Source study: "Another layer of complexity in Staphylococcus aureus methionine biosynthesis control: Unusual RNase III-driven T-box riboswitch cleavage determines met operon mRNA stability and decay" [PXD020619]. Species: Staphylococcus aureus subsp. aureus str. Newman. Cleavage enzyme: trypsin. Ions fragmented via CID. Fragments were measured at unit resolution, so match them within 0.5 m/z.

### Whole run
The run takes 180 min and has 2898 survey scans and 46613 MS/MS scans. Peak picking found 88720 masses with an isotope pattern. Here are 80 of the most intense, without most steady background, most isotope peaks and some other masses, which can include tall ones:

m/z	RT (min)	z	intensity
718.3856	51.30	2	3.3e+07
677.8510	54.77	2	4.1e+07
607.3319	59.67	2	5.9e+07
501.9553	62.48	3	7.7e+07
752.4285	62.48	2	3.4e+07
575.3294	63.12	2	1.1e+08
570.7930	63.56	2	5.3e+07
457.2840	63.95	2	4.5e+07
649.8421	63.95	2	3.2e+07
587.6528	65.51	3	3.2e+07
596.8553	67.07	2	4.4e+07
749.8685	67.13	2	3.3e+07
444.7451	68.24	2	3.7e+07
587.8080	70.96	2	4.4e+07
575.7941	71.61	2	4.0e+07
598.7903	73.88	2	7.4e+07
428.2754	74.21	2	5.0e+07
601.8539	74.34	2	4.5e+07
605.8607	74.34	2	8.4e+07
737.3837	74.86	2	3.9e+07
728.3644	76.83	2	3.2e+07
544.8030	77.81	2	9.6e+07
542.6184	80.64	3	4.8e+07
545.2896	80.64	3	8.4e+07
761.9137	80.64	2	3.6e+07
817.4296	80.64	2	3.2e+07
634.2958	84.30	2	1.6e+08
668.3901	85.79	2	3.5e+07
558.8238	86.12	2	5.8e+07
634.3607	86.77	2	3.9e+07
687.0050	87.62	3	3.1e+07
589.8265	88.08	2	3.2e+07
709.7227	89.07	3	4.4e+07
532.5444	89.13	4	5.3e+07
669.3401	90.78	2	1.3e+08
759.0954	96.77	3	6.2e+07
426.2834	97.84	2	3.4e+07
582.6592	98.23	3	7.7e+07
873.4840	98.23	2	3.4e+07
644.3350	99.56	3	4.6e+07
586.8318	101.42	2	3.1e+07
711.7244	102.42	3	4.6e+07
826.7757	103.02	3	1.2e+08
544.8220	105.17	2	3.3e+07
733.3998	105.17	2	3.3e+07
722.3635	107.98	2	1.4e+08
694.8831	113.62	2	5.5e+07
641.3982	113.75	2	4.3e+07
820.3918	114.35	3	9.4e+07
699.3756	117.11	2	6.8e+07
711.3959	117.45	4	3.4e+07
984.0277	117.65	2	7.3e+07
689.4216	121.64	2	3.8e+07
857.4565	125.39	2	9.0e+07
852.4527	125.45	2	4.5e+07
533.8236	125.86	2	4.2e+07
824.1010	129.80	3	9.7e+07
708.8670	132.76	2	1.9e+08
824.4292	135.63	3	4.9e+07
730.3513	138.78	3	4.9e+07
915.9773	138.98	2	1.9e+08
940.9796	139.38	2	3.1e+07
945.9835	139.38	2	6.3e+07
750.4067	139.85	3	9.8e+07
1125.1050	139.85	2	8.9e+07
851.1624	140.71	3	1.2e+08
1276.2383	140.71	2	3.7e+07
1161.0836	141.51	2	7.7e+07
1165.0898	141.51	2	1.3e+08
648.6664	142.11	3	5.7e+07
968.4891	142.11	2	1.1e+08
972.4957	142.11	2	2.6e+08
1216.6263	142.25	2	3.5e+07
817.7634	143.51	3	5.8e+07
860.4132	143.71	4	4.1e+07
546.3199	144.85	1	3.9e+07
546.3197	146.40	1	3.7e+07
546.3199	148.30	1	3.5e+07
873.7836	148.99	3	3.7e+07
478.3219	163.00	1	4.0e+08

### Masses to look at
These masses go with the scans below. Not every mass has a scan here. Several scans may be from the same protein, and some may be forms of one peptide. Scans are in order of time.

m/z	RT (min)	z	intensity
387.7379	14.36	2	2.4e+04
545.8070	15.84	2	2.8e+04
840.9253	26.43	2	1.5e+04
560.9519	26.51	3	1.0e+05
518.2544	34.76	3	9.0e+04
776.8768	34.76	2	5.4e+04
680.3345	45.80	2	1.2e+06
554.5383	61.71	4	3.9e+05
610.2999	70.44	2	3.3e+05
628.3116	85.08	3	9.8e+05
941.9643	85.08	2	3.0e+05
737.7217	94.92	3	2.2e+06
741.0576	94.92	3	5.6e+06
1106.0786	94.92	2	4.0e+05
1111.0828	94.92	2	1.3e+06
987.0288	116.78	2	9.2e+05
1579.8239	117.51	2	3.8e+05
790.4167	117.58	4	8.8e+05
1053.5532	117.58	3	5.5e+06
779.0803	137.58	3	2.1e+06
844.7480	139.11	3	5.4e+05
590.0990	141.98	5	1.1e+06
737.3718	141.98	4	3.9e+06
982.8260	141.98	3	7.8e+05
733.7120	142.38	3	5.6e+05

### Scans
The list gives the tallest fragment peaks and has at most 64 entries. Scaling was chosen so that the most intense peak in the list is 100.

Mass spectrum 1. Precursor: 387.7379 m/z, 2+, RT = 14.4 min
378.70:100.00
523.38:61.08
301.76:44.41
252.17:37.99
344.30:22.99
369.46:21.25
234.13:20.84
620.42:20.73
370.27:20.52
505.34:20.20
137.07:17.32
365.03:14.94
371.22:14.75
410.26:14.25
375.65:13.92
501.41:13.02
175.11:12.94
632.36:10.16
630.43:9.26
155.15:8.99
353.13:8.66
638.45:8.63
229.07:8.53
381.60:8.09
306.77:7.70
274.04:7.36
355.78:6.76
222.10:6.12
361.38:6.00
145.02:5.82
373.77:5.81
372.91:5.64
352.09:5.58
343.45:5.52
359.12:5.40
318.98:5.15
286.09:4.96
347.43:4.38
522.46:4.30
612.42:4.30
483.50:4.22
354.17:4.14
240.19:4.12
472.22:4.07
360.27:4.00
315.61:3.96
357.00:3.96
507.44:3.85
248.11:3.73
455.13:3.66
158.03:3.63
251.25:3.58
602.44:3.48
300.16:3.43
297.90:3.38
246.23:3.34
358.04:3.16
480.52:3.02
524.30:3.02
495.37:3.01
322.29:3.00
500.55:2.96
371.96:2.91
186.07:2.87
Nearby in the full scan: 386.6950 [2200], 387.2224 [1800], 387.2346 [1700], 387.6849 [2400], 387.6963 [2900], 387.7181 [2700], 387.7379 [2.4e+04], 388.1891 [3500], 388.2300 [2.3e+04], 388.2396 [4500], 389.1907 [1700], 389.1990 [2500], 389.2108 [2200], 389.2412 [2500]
Candidate sequences:
  SGEK(+8)IPK(+8), 99%
Source protein: Uncharacterized protein SAV0968 (SAV0968, Q99VC2)
Fragment ions: y1-H2O+ 137.07, b2+ 145.02, y1+ 155.15, y2-H2O+ 234.13, a3+ 246.23, y2+ 252.17, b3+ 274.04, y6++ 344.30, precursor-H2O++ 378.70, b4+ 410.26, a5+ 495.37, y4+ 501.41, b5-H2O+ 505.34, b5+ 523.38, b5+ iso1 524.30, b6-H2O+ 602.44, y5-H2O+ 612.42, b6+ 620.42, y5+ 630.43

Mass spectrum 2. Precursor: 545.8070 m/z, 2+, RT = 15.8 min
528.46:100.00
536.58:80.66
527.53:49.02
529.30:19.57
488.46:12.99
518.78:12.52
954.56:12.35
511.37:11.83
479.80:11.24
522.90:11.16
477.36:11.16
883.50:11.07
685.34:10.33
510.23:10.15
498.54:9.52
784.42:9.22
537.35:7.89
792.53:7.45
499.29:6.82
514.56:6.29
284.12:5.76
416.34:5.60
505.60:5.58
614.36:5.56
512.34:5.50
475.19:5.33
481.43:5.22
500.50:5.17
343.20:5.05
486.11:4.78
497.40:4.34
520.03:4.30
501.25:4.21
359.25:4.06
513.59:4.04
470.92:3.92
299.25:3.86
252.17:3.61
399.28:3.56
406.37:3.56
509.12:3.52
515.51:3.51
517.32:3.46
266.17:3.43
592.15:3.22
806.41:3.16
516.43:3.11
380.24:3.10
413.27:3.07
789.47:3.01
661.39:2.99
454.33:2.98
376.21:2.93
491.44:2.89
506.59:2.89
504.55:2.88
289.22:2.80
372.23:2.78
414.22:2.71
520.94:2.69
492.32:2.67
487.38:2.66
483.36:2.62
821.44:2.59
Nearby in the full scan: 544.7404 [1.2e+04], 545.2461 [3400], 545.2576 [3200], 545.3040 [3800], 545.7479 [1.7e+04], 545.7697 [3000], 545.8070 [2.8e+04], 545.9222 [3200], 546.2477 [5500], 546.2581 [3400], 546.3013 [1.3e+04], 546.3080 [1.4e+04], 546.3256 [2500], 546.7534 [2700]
Candidate sequences:
  K(+8)AVVAAEDSGK(+8), 99%
Source protein: Uncharacterized protein SAV0968 (SAV0968, Q99VC2)
Fragment ions: b3-H2O+ 289.22, y3+ 299.25, b4+ 406.37, y4+ 414.22, b5+ 477.36, precursor-H2O++ 536.58, y6+ 614.36, y7+ 685.34, y8+ 784.42, b8+ 792.53, y9+ 883.50, y10+ 954.56

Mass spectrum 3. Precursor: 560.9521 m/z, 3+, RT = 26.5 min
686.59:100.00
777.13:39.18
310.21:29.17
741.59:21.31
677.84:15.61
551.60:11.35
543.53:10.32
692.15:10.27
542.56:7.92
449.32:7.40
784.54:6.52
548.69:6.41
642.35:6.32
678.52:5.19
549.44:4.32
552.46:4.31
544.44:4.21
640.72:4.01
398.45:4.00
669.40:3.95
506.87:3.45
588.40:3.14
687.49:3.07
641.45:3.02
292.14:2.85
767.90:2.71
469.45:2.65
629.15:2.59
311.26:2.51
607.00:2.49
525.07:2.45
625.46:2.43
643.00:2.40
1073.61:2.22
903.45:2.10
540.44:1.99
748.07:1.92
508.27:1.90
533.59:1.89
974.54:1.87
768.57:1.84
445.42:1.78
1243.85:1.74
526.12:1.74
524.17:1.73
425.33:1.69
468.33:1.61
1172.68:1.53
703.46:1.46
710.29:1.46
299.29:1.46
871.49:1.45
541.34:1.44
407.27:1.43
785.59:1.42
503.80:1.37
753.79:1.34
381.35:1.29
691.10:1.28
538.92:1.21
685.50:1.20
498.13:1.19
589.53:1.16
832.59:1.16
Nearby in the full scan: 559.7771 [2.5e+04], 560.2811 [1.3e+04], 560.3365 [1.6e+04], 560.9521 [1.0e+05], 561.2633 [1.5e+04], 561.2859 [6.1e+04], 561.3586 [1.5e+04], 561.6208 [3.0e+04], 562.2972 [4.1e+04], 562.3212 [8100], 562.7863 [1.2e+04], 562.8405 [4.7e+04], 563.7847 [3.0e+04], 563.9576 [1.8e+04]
Candidate sequences:
  KAVVAAEDSGKAEDYK, 99%
Source protein: Uncharacterized protein SAV0968 (SAV0968, Q99VC2)
Fragment ions: y2-H2O+ 292.14, y2+ 310.21, b4+ 398.45, y8++ 449.32, b5+ 469.45, y9++ 506.87, y11++ 607.00, y5+ 625.46, b13++ 629.15, a7+ 641.45, y12++ 642.35, b7+ 669.40, b14++ 686.59, y13++ 692.15, y14++ 741.59, y15++ 777.13, b8+ 784.54, b8+ iso1 785.59

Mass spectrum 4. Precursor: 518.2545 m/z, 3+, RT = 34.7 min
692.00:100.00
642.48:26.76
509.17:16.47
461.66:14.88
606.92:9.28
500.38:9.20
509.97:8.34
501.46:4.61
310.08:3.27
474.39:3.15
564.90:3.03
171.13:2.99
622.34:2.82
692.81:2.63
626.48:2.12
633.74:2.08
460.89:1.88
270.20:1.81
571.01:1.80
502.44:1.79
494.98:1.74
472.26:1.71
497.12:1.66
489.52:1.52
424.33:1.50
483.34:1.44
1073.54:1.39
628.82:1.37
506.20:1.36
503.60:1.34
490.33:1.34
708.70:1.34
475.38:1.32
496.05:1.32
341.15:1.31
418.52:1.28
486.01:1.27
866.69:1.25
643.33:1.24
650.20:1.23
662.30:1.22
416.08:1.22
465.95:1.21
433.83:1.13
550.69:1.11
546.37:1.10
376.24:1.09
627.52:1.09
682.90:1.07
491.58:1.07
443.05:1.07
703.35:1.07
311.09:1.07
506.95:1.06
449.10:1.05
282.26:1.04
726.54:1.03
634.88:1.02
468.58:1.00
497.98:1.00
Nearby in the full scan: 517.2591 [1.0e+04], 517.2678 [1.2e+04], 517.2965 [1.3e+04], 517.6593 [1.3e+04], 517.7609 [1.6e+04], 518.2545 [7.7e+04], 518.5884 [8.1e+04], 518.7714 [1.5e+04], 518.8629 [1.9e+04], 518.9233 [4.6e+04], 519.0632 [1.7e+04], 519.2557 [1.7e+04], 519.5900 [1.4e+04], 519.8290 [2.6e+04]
Against scan 3, this peptide measures about 128.09 Da lighter. Recurring here: that scan's y2+, y11++, y12++ and y13++. Shifted by that mass, divided by the ion's charge: that scan's b13++ to 564.90 (b12++ here), b14++ to 622.34 (b13++ here).
Candidate sequences:
  AVVAAEDSGKAEDYK, 99%
Source protein: Uncharacterized protein SAV0968 (SAV0968, Q99VC2)
Fragment ions: b2+ 171.13, y2+ 310.08, y13+++ 461.66, b11++ 500.38, b12++ 564.90, y11++ 606.92, b13++ 622.34, y12++ 642.48, y13++ 692.00

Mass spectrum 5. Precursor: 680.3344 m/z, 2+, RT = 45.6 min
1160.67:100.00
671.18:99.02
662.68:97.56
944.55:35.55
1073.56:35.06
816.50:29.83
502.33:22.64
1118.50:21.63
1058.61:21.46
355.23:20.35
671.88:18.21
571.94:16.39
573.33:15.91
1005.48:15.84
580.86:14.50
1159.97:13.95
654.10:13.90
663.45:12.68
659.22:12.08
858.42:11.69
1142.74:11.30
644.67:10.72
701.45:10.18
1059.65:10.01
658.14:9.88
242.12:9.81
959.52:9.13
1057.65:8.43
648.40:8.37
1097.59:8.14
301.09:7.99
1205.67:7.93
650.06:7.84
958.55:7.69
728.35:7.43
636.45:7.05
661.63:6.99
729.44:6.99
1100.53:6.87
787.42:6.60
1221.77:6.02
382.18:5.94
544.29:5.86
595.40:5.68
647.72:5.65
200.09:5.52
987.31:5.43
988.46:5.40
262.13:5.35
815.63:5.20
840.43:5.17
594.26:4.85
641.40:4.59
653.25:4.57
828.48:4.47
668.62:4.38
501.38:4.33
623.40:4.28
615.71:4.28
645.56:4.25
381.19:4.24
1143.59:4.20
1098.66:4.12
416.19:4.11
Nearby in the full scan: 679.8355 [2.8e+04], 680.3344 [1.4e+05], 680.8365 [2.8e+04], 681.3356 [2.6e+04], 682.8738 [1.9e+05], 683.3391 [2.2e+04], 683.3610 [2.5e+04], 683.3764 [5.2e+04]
Candidate sequences:
  AQSEQDQAFLSK(+8), 99%
Source protein: Uncharacterized protein SAV0968 (SAV0968, Q99VC2)
Fragment ions: b2+ 200.09, y2+ 242.12, y3+ 355.23, b4+ 416.19, y4+ 502.33, b5+ 544.29, y10-H2O++ 571.94, y5+ 573.33, y10++ 580.86, b6-H2O+ 641.40, b6+ 659.22, precursor-H2O++ 671.18, y6+ 701.45, b7+ 787.42, y7+ 816.50, b8-H2O+ 840.43, b8+ 858.42, y8+ 944.55, b9+ 1005.48, y9+ 1073.56, b10-H2O+ 1100.53, b10+ 1118.50, y10+ 1160.67, b11+ 1205.67

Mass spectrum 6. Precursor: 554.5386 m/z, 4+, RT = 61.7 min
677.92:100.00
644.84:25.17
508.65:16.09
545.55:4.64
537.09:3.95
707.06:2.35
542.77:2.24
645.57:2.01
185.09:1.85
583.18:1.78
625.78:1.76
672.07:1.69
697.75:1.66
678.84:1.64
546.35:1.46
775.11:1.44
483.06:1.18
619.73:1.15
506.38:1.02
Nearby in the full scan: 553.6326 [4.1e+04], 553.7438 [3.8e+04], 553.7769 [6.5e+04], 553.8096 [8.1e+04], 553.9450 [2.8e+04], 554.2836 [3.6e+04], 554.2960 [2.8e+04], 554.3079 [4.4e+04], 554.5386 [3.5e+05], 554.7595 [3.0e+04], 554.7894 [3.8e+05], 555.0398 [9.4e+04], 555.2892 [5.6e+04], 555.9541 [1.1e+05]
Candidate sequences:
  AIVGQNAFSHESGIHQDGVLK(+8), 70%
  another sequence or form, 30%
Source protein: 2-isopropylmalate synthase (leuA, A6QIQ3), if the peptide is right
Fragment ions: y18+++ 644.84, y19+++ 677.92

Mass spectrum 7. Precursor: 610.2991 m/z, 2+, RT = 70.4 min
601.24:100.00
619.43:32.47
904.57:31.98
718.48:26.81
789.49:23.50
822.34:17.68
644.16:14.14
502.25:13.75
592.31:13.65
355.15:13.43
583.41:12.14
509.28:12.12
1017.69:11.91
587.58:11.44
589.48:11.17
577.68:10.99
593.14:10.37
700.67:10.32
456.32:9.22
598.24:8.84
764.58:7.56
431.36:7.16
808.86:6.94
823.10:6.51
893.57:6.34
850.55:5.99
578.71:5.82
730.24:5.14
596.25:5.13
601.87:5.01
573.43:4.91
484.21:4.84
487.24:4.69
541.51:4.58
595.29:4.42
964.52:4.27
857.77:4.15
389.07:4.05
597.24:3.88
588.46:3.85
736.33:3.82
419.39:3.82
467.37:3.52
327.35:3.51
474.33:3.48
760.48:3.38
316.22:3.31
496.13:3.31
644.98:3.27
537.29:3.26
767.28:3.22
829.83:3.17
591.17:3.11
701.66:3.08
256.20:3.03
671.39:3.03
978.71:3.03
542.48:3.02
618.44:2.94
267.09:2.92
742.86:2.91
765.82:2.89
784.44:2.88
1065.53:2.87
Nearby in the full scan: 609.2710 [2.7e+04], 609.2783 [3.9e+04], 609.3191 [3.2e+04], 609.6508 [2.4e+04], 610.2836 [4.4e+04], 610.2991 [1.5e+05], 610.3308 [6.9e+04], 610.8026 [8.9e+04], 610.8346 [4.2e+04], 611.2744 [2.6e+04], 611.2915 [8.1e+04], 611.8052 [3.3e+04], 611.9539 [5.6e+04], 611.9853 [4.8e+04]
Candidate sequences:
  SDIDAVYEATK(+8), 99%
Source protein: 2-isopropylmalate synthase (leuA, A6QIQ3)
Fragment ions: y2+ 256.20, b3+ 316.22, y3+ 327.35, b4+ 431.36, y4+ 456.32, a5+ 474.33, b5-H2O+ 484.21, b5+ 502.25, y9++ 509.28, a6+ 573.43, b6-H2O+ 583.41, precursor-H2O++ 601.24, y5+ 619.43, y6+ 718.48, b7+ 764.58, y7+ 789.49, b8+ 893.57, y8+ 904.57, b9+ 964.52, y9+ 1017.69, b10+ 1065.53

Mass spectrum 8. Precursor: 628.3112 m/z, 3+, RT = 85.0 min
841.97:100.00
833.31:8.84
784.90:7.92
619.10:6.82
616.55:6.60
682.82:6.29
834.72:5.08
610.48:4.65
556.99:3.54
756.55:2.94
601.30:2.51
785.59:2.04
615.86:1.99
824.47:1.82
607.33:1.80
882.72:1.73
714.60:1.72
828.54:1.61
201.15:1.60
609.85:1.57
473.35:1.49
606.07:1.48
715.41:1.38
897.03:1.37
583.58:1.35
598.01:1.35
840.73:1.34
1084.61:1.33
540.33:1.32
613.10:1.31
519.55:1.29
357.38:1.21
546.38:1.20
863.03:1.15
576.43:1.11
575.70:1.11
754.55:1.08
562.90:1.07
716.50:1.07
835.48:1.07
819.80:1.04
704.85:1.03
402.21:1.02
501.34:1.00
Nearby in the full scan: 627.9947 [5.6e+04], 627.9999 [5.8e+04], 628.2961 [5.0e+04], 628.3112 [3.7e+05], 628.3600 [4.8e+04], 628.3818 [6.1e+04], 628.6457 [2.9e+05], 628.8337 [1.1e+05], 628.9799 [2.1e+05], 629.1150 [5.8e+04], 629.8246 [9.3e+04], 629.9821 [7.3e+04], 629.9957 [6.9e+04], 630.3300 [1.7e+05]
Candidate sequences:
  TVNGFGIDHDILQASC(cam)K(+8), 99%
Source protein: 2-isopropylmalate synthase (leuA, A6QIQ3)
Fragment ions: y5+ 601.30, y12++ 682.82, y13++ 756.55, y15-H2O++ or y15-NH3++ 833.31, y15++ 841.97

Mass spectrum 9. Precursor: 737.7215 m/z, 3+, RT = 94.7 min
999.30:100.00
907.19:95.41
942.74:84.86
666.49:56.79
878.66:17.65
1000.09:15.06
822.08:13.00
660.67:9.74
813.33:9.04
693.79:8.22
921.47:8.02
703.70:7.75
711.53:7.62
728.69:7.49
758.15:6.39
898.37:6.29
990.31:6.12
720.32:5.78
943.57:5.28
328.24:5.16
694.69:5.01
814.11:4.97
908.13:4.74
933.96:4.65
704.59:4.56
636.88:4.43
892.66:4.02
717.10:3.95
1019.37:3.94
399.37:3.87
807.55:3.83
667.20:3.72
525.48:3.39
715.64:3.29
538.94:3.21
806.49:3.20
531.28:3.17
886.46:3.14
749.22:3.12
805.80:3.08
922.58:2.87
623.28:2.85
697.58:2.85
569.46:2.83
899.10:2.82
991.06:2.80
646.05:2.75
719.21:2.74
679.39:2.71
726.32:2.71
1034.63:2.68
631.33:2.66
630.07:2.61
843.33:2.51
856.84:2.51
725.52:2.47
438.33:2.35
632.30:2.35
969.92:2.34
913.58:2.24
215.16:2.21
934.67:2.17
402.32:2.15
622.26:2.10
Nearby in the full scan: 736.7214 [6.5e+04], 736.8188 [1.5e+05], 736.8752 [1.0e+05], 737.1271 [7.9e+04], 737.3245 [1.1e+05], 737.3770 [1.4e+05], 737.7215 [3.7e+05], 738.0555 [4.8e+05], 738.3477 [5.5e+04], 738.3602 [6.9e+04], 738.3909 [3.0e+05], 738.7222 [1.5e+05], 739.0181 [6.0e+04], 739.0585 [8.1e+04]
Candidate sequences:
  TLLAGLQQNHTLDFQEQVR, 99%
Source protein: Uncharacterized protein SAV0968 (SAV0968, Q99VC2)
Fragment ions: b2+ 215.16, b3+ 328.24, b4+ 399.37, y3+ 402.32, y4+ 531.28, b10++ 538.94, b6+ 569.46, y17-H2O+++ or y17-NH3+++ 660.67, y17+++ 666.49, b7-H2O+ 679.39, y11++ 693.79, y6+ 806.49, y13-H2O++ or y13-NH3++ 813.33, y13++ 822.08, y14++ 878.66, y15++ 907.19, y7+ 921.47, y7+ iso1 922.58, y16++ 942.74, y17++ 999.30, y8+ 1034.63

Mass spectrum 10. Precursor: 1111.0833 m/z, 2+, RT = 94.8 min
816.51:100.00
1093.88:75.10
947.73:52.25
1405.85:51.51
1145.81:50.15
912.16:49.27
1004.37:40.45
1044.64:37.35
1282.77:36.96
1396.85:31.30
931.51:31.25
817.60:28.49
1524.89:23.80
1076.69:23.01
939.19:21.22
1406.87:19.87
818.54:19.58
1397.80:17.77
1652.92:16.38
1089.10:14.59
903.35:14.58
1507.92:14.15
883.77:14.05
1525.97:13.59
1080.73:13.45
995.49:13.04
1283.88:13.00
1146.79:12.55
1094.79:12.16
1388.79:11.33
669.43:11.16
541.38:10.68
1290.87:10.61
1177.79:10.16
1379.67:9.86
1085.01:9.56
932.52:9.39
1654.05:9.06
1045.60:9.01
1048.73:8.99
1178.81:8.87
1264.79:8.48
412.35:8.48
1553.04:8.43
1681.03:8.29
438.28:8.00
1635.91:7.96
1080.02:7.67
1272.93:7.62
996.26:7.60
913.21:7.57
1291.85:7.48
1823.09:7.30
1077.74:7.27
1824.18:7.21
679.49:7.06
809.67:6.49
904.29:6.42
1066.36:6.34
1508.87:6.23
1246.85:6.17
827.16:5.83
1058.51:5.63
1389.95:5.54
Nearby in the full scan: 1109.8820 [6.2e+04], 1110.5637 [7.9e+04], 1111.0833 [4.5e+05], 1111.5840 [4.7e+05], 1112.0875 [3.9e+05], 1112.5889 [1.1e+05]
Relative to scan 9, this peptide measures about 10.01 Da heavier. Shifted by that mass: scan 9's y3+ to 412.35, y4+ to 541.38, y6+ to 816.51, y7+ to 931.51, y8+ to 1044.64.
Candidate sequences:
  TLLAGLQQNHTLDFQEQVR(+10), 99%
Source protein: Uncharacterized protein SAV0968 (SAV0968, Q99VC2)
Fragment ions: y3+ 412.35, b5-H2O+ 438.28, y4+ 541.38, y5+ 669.43, b7-H2O+ 679.49, y6+ 816.51, y6+ iso1 817.60, y13++ 827.16, y14++ 883.77, y15++ 912.16, y7+ 931.51, y7+ iso1 932.52, y16++ 947.73, y17++ 1004.37, y8+ 1044.64, y8+ iso1 1045.60, a10+ 1048.73, b10+ 1076.69, b10+ iso1 1077.74, y9+ 1145.81, y9+ iso1 1146.79, b11+ 1177.79, b11+ iso1 1178.81, y10-H2O+ 1264.79, b12-H2O+ 1272.93, y10+ 1282.77, y10+ iso1 1283.88, b12+ 1290.87, b12+ iso1 1291.85, y11-NH3+ 1379.67, b13-NH3+ 1388.79, b13-NH3+ iso1 1389.95, y11+ 1396.85, y11+ iso1 1397.80, b13+ 1405.85, b13+ iso1 1406.87, y12+ 1524.89, y12+ iso1 1525.97, b14+ 1553.04, y13-NH3+ 1635.91, y13+ 1652.92, y13+ iso1 1654.05, b15+ 1681.03, y15+ 1823.09, y15+ iso1 1824.18

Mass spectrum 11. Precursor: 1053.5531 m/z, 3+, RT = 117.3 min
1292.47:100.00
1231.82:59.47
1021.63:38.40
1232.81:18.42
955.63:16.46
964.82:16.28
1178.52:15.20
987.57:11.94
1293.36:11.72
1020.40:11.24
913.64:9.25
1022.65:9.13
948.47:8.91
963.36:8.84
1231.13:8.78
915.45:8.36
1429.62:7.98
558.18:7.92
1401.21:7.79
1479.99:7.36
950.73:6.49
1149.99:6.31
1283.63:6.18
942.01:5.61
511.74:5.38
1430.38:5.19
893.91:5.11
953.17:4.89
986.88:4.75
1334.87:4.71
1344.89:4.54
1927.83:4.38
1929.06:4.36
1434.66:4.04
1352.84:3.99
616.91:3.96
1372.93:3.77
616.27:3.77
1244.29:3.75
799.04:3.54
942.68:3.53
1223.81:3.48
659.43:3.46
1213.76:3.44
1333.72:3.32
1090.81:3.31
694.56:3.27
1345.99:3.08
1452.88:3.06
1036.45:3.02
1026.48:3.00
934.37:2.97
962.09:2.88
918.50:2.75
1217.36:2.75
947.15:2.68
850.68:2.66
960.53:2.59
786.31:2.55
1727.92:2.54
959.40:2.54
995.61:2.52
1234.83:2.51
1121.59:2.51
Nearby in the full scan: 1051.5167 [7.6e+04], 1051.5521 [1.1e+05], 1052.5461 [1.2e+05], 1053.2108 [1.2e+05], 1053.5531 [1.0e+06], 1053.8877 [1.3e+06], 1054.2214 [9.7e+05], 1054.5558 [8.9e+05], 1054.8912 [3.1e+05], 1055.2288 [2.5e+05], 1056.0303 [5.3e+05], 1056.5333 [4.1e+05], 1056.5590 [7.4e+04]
Candidate sequences:
  SLTGGC(cam)PMGPYIVTK(+8)DELPLPENVNIVTK(+8), 99%
Source protein: Uncharacterized protein SAV0968 (SAV0968, Q99VC2)
Fragment ions: b6-H2O+ 558.18, y16++ 913.64, y24+++ 915.45, b18-H2O++ 955.63, y17++ 963.36, b18++ 964.82, y9+ 1021.63, y9+ iso1 1022.65, b11+ 1121.59, y20++ 1149.99, y21++ 1178.52, y11-H2O+ 1213.76, y11+ 1231.82, y11+ iso1 1232.81, y23++ 1292.47, b13+ 1333.72, y12+ 1344.89, y12+ iso1 1345.99, b14+ 1434.66, y27++ 1479.99, b18+ 1927.83

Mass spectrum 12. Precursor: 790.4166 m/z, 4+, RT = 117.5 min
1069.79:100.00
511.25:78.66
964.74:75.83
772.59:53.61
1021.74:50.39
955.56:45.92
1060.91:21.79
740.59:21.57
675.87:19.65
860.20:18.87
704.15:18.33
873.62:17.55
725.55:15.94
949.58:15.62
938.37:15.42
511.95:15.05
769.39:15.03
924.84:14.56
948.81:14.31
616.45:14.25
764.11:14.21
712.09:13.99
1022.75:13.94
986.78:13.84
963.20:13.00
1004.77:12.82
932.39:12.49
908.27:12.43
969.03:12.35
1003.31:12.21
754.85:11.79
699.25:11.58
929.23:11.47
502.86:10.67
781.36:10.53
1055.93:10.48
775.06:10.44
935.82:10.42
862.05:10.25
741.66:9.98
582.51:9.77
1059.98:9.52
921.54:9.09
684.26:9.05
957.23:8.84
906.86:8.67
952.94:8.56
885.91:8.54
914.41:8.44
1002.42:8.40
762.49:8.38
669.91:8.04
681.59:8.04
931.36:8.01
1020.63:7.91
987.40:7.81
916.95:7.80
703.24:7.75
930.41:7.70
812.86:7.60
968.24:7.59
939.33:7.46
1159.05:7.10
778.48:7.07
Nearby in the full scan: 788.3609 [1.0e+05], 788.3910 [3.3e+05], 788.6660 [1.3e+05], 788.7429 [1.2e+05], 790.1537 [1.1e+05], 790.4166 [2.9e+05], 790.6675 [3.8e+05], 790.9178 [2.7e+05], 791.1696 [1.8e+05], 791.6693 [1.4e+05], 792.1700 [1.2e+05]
The same neutral mass as scan 11, in a different charge state and at about the same time. Recurring here: that scan's b18++, y9+ and y17++.
Candidate sequences:
  SLTGGC(cam)PMGPYIVTK(+8)DELPLPENVNIVTK(+8), 90%
Source protein: Uncharacterized protein SAV0968 (SAV0968, Q99VC2)
Fragment ions: y9++ 511.25, y5+ 582.51, y6+ 681.59, y7-NH3+ 778.48, b17++ 908.27, b18-H2O++ 955.56, y17++ 963.20, b18++ 964.74, y9+ 1021.74, y9+ iso1 1022.75, b20++ 1069.79

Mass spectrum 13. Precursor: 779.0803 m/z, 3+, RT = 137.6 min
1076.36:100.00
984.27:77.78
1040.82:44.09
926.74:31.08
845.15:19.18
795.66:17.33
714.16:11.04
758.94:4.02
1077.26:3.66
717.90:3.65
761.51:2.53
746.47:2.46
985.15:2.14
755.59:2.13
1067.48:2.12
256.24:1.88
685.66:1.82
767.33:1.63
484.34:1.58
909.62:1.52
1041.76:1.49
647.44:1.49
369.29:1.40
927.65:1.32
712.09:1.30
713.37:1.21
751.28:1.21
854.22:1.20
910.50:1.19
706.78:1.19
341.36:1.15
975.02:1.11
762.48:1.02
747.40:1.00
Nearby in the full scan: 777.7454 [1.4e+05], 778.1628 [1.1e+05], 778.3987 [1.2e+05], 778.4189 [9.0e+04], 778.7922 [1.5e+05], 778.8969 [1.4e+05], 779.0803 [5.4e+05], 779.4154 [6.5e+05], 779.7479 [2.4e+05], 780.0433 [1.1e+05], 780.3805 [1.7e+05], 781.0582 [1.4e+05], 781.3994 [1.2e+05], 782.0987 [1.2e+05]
Candidate sequences:
  ALALDYVYGYTIINDITDR(+10)K(+8), 90%
Source protein: Uncharacterized protein SAV0968 (SAV0968, Q99VC2)
Fragment ions: b3+ 256.24, b5+ 484.34, b6+ 647.44, y12++ 714.16, y18+++ 717.90, b7+ 746.47, b7+ iso1 747.40, y19+++ 755.59, y13++ 795.66, y14++ 845.15, y15++ 926.74, y16++ 984.27, y17++ 1040.82, y18++ 1076.36

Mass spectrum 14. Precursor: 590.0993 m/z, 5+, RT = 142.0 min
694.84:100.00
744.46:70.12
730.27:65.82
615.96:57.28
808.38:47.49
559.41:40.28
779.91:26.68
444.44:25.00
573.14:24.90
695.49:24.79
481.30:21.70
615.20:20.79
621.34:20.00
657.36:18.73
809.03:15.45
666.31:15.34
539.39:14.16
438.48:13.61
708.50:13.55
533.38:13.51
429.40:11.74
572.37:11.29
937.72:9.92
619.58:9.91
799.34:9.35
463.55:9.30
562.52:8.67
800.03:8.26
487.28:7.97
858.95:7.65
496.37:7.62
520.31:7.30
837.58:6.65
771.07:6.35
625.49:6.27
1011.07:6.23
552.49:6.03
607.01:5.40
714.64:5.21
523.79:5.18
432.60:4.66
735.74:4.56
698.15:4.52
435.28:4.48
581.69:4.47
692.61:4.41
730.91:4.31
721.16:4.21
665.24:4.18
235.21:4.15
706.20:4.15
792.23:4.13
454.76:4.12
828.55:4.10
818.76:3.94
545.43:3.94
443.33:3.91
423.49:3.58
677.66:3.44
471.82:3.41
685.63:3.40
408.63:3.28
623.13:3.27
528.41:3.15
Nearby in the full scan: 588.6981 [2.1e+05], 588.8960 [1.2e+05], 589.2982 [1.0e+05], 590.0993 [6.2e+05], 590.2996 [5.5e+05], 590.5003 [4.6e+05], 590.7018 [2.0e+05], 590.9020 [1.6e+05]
Candidate sequences:
  VK(+8)R(+10)EDAVWDLTQVFADFAEGDFHPK(+8), 90%
Source protein: Uncharacterized protein SAV0968 (SAV0968, Q99VC2)
Fragment ions: y14+++ 539.39, b9++ 559.41, y15+++ 573.14, b10++ 615.96, y11++ 621.34, b11++ 666.31, y12++ 694.84, y6+ 708.50, b12++ 730.27, y13++ 744.46, b13++ 779.91, b7-NH3+ or y14-H2O++ 799.34, y14++ 808.38, y7+ 837.58, y15++ 858.95, b16-H2O++ 937.72

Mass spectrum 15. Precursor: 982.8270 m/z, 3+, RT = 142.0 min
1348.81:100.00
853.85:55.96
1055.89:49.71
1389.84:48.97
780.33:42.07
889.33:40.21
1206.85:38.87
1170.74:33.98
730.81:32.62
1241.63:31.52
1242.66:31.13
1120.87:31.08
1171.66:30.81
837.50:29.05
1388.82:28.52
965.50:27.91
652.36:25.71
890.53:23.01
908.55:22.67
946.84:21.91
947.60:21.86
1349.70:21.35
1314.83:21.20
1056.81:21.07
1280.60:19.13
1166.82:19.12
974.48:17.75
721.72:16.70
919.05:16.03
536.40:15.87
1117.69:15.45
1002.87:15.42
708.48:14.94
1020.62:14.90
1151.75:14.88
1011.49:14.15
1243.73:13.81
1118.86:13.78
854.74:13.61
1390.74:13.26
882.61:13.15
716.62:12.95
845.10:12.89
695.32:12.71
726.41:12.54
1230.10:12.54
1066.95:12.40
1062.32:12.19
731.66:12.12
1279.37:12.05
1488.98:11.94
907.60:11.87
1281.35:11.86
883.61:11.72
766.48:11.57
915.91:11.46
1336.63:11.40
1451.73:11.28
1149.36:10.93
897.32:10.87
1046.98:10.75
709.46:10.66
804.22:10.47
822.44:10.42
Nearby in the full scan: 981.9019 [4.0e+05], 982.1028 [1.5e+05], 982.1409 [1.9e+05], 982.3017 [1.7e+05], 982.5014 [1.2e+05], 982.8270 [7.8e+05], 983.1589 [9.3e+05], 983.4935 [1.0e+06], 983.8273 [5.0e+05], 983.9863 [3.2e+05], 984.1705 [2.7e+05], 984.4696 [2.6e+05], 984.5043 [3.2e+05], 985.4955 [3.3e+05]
The same neutral mass as scan 14, at another charge and at about the same time. Recurring here: scan 14's b13++, y6+, y7+ and y12++.
Candidate sequences:
  VK(+8)R(+10)EDAVWDLTQVFADFAEGDFHPK(+8), 99%
Source protein: Uncharacterized protein SAV0968 (SAV0968, Q99VC2)
Fragment ions: y4+ 536.40, y12++ 695.32, y6+ 708.48, b12-H2O++ 721.72, b12++ 730.81, b13++ 780.33, y7+ 837.50, b14++ or b22+++ 853.85, b15++ 889.33, y8+ 908.55, y16++ 915.91, b16++ 946.84, b8+ 1002.87, b18++ 1055.89, b9+ 1117.69, b9+ iso1 1118.86, y10+ 1170.74, y10+ iso1 1171.66, y11+ 1241.63, y11+ iso1 1242.66, b11-NH3+ 1314.83, y12+ 1388.82

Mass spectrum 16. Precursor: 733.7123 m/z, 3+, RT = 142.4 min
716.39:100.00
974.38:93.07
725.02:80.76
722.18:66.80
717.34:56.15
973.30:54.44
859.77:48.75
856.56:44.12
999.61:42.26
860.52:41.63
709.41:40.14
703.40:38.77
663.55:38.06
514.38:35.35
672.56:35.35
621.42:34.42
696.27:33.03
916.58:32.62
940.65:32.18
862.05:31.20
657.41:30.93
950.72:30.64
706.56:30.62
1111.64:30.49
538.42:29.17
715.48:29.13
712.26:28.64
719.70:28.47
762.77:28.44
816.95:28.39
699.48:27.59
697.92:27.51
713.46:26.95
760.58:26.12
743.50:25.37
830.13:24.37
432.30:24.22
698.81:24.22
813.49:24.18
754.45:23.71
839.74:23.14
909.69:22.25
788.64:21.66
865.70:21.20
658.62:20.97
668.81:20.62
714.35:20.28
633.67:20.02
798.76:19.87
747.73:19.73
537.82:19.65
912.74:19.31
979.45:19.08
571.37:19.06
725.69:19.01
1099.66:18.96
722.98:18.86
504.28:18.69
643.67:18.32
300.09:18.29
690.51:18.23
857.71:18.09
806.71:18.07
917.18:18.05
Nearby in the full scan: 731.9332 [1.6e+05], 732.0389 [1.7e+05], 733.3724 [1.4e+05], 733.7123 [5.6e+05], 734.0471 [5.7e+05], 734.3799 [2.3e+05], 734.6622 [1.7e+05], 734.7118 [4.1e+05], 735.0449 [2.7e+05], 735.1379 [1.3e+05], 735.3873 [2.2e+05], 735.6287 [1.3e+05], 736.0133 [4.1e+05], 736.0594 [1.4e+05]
Candidate sequences:
  ALALDYVYGYTIINDITDR(+10), 35%
  another sequence or form, 65%
Source protein: Uncharacterized protein SAV0968 (SAV0968, Q99VC2), if the peptide is right
Fragment ions: y2+ 300.09, y4+ 514.38, b12-H2O++ 663.55, b12++ 672.56, y6+ 743.50, y7+ 856.56, y7+ iso1 857.71, b17++ 950.72

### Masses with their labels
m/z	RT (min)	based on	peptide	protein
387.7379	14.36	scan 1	SGEK(+8)IPK(+8)	SAV0968
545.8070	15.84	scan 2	K(+8)AVVAAEDSGK(+8)	SAV0968
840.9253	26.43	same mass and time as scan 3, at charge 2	KAVVAAEDSGKAEDYK	SAV0968
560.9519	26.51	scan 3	KAVVAAEDSGKAEDYK	SAV0968
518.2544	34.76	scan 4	AVVAAEDSGKAEDYK	SAV0968
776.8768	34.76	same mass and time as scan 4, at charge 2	AVVAAEDSGKAEDYK	SAV0968
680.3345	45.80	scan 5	AQSEQDQAFLSK(+8)	SAV0968
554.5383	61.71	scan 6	AIVGQNAFSHESGIHQDGVLK(+8) (uncertain)	leuA, if the peptide is right
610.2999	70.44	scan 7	SDIDAVYEATK(+8)	leuA
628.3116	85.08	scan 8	TVNGFGIDHDILQASC(cam)K(+8)	leuA
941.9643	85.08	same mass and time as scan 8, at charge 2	TVNGFGIDHDILQASC(cam)K(+8)	leuA
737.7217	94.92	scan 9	TLLAGLQQNHTLDFQEQVR	SAV0968
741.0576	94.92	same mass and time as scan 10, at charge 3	TLLAGLQQNHTLDFQEQVR(+10)	SAV0968
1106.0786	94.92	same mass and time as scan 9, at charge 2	TLLAGLQQNHTLDFQEQVR	SAV0968
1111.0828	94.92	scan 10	TLLAGLQQNHTLDFQEQVR(+10)	SAV0968
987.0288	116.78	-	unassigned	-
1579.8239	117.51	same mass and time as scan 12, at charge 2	SLTGGC(cam)PMGPYIVTK(+8)DELPLPENVNIVTK(+8)	SAV0968
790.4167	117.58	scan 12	SLTGGC(cam)PMGPYIVTK(+8)DELPLPENVNIVTK(+8)	SAV0968
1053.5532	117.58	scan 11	SLTGGC(cam)PMGPYIVTK(+8)DELPLPENVNIVTK(+8)	SAV0968
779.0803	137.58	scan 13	ALALDYVYGYTIINDITDR(+10)K(+8)	SAV0968
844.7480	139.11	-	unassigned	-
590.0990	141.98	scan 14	VK(+8)R(+10)EDAVWDLTQVFADFAEGDFHPK(+8)	SAV0968
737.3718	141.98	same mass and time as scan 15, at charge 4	VK(+8)R(+10)EDAVWDLTQVFADFAEGDFHPK(+8)	SAV0968
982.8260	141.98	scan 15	VK(+8)R(+10)EDAVWDLTQVFADFAEGDFHPK(+8)	SAV0968
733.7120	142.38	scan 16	ALALDYVYGYTIINDITDR(+10) (only a guess)	SAV0968, if the peptide is right

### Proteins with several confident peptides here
- Scans 1, 2, 3, 4, 5, 9, 10, 11, 12, 13, 14 and 15: 9 peptides of Uncharacterized protein SAV0968 (SAV0968, Q99VC2). These scans cover residues 18-77 and 156-223 of its 300 residues. Scan 16 may belong here too.
- Scans 7 and 8: 2 peptides of 2-isopropylmalate synthase (leuA, A6QIQ3). These scans cover residues 79-89 and 474-490 of its 509 residues. Scan 6 may belong here too.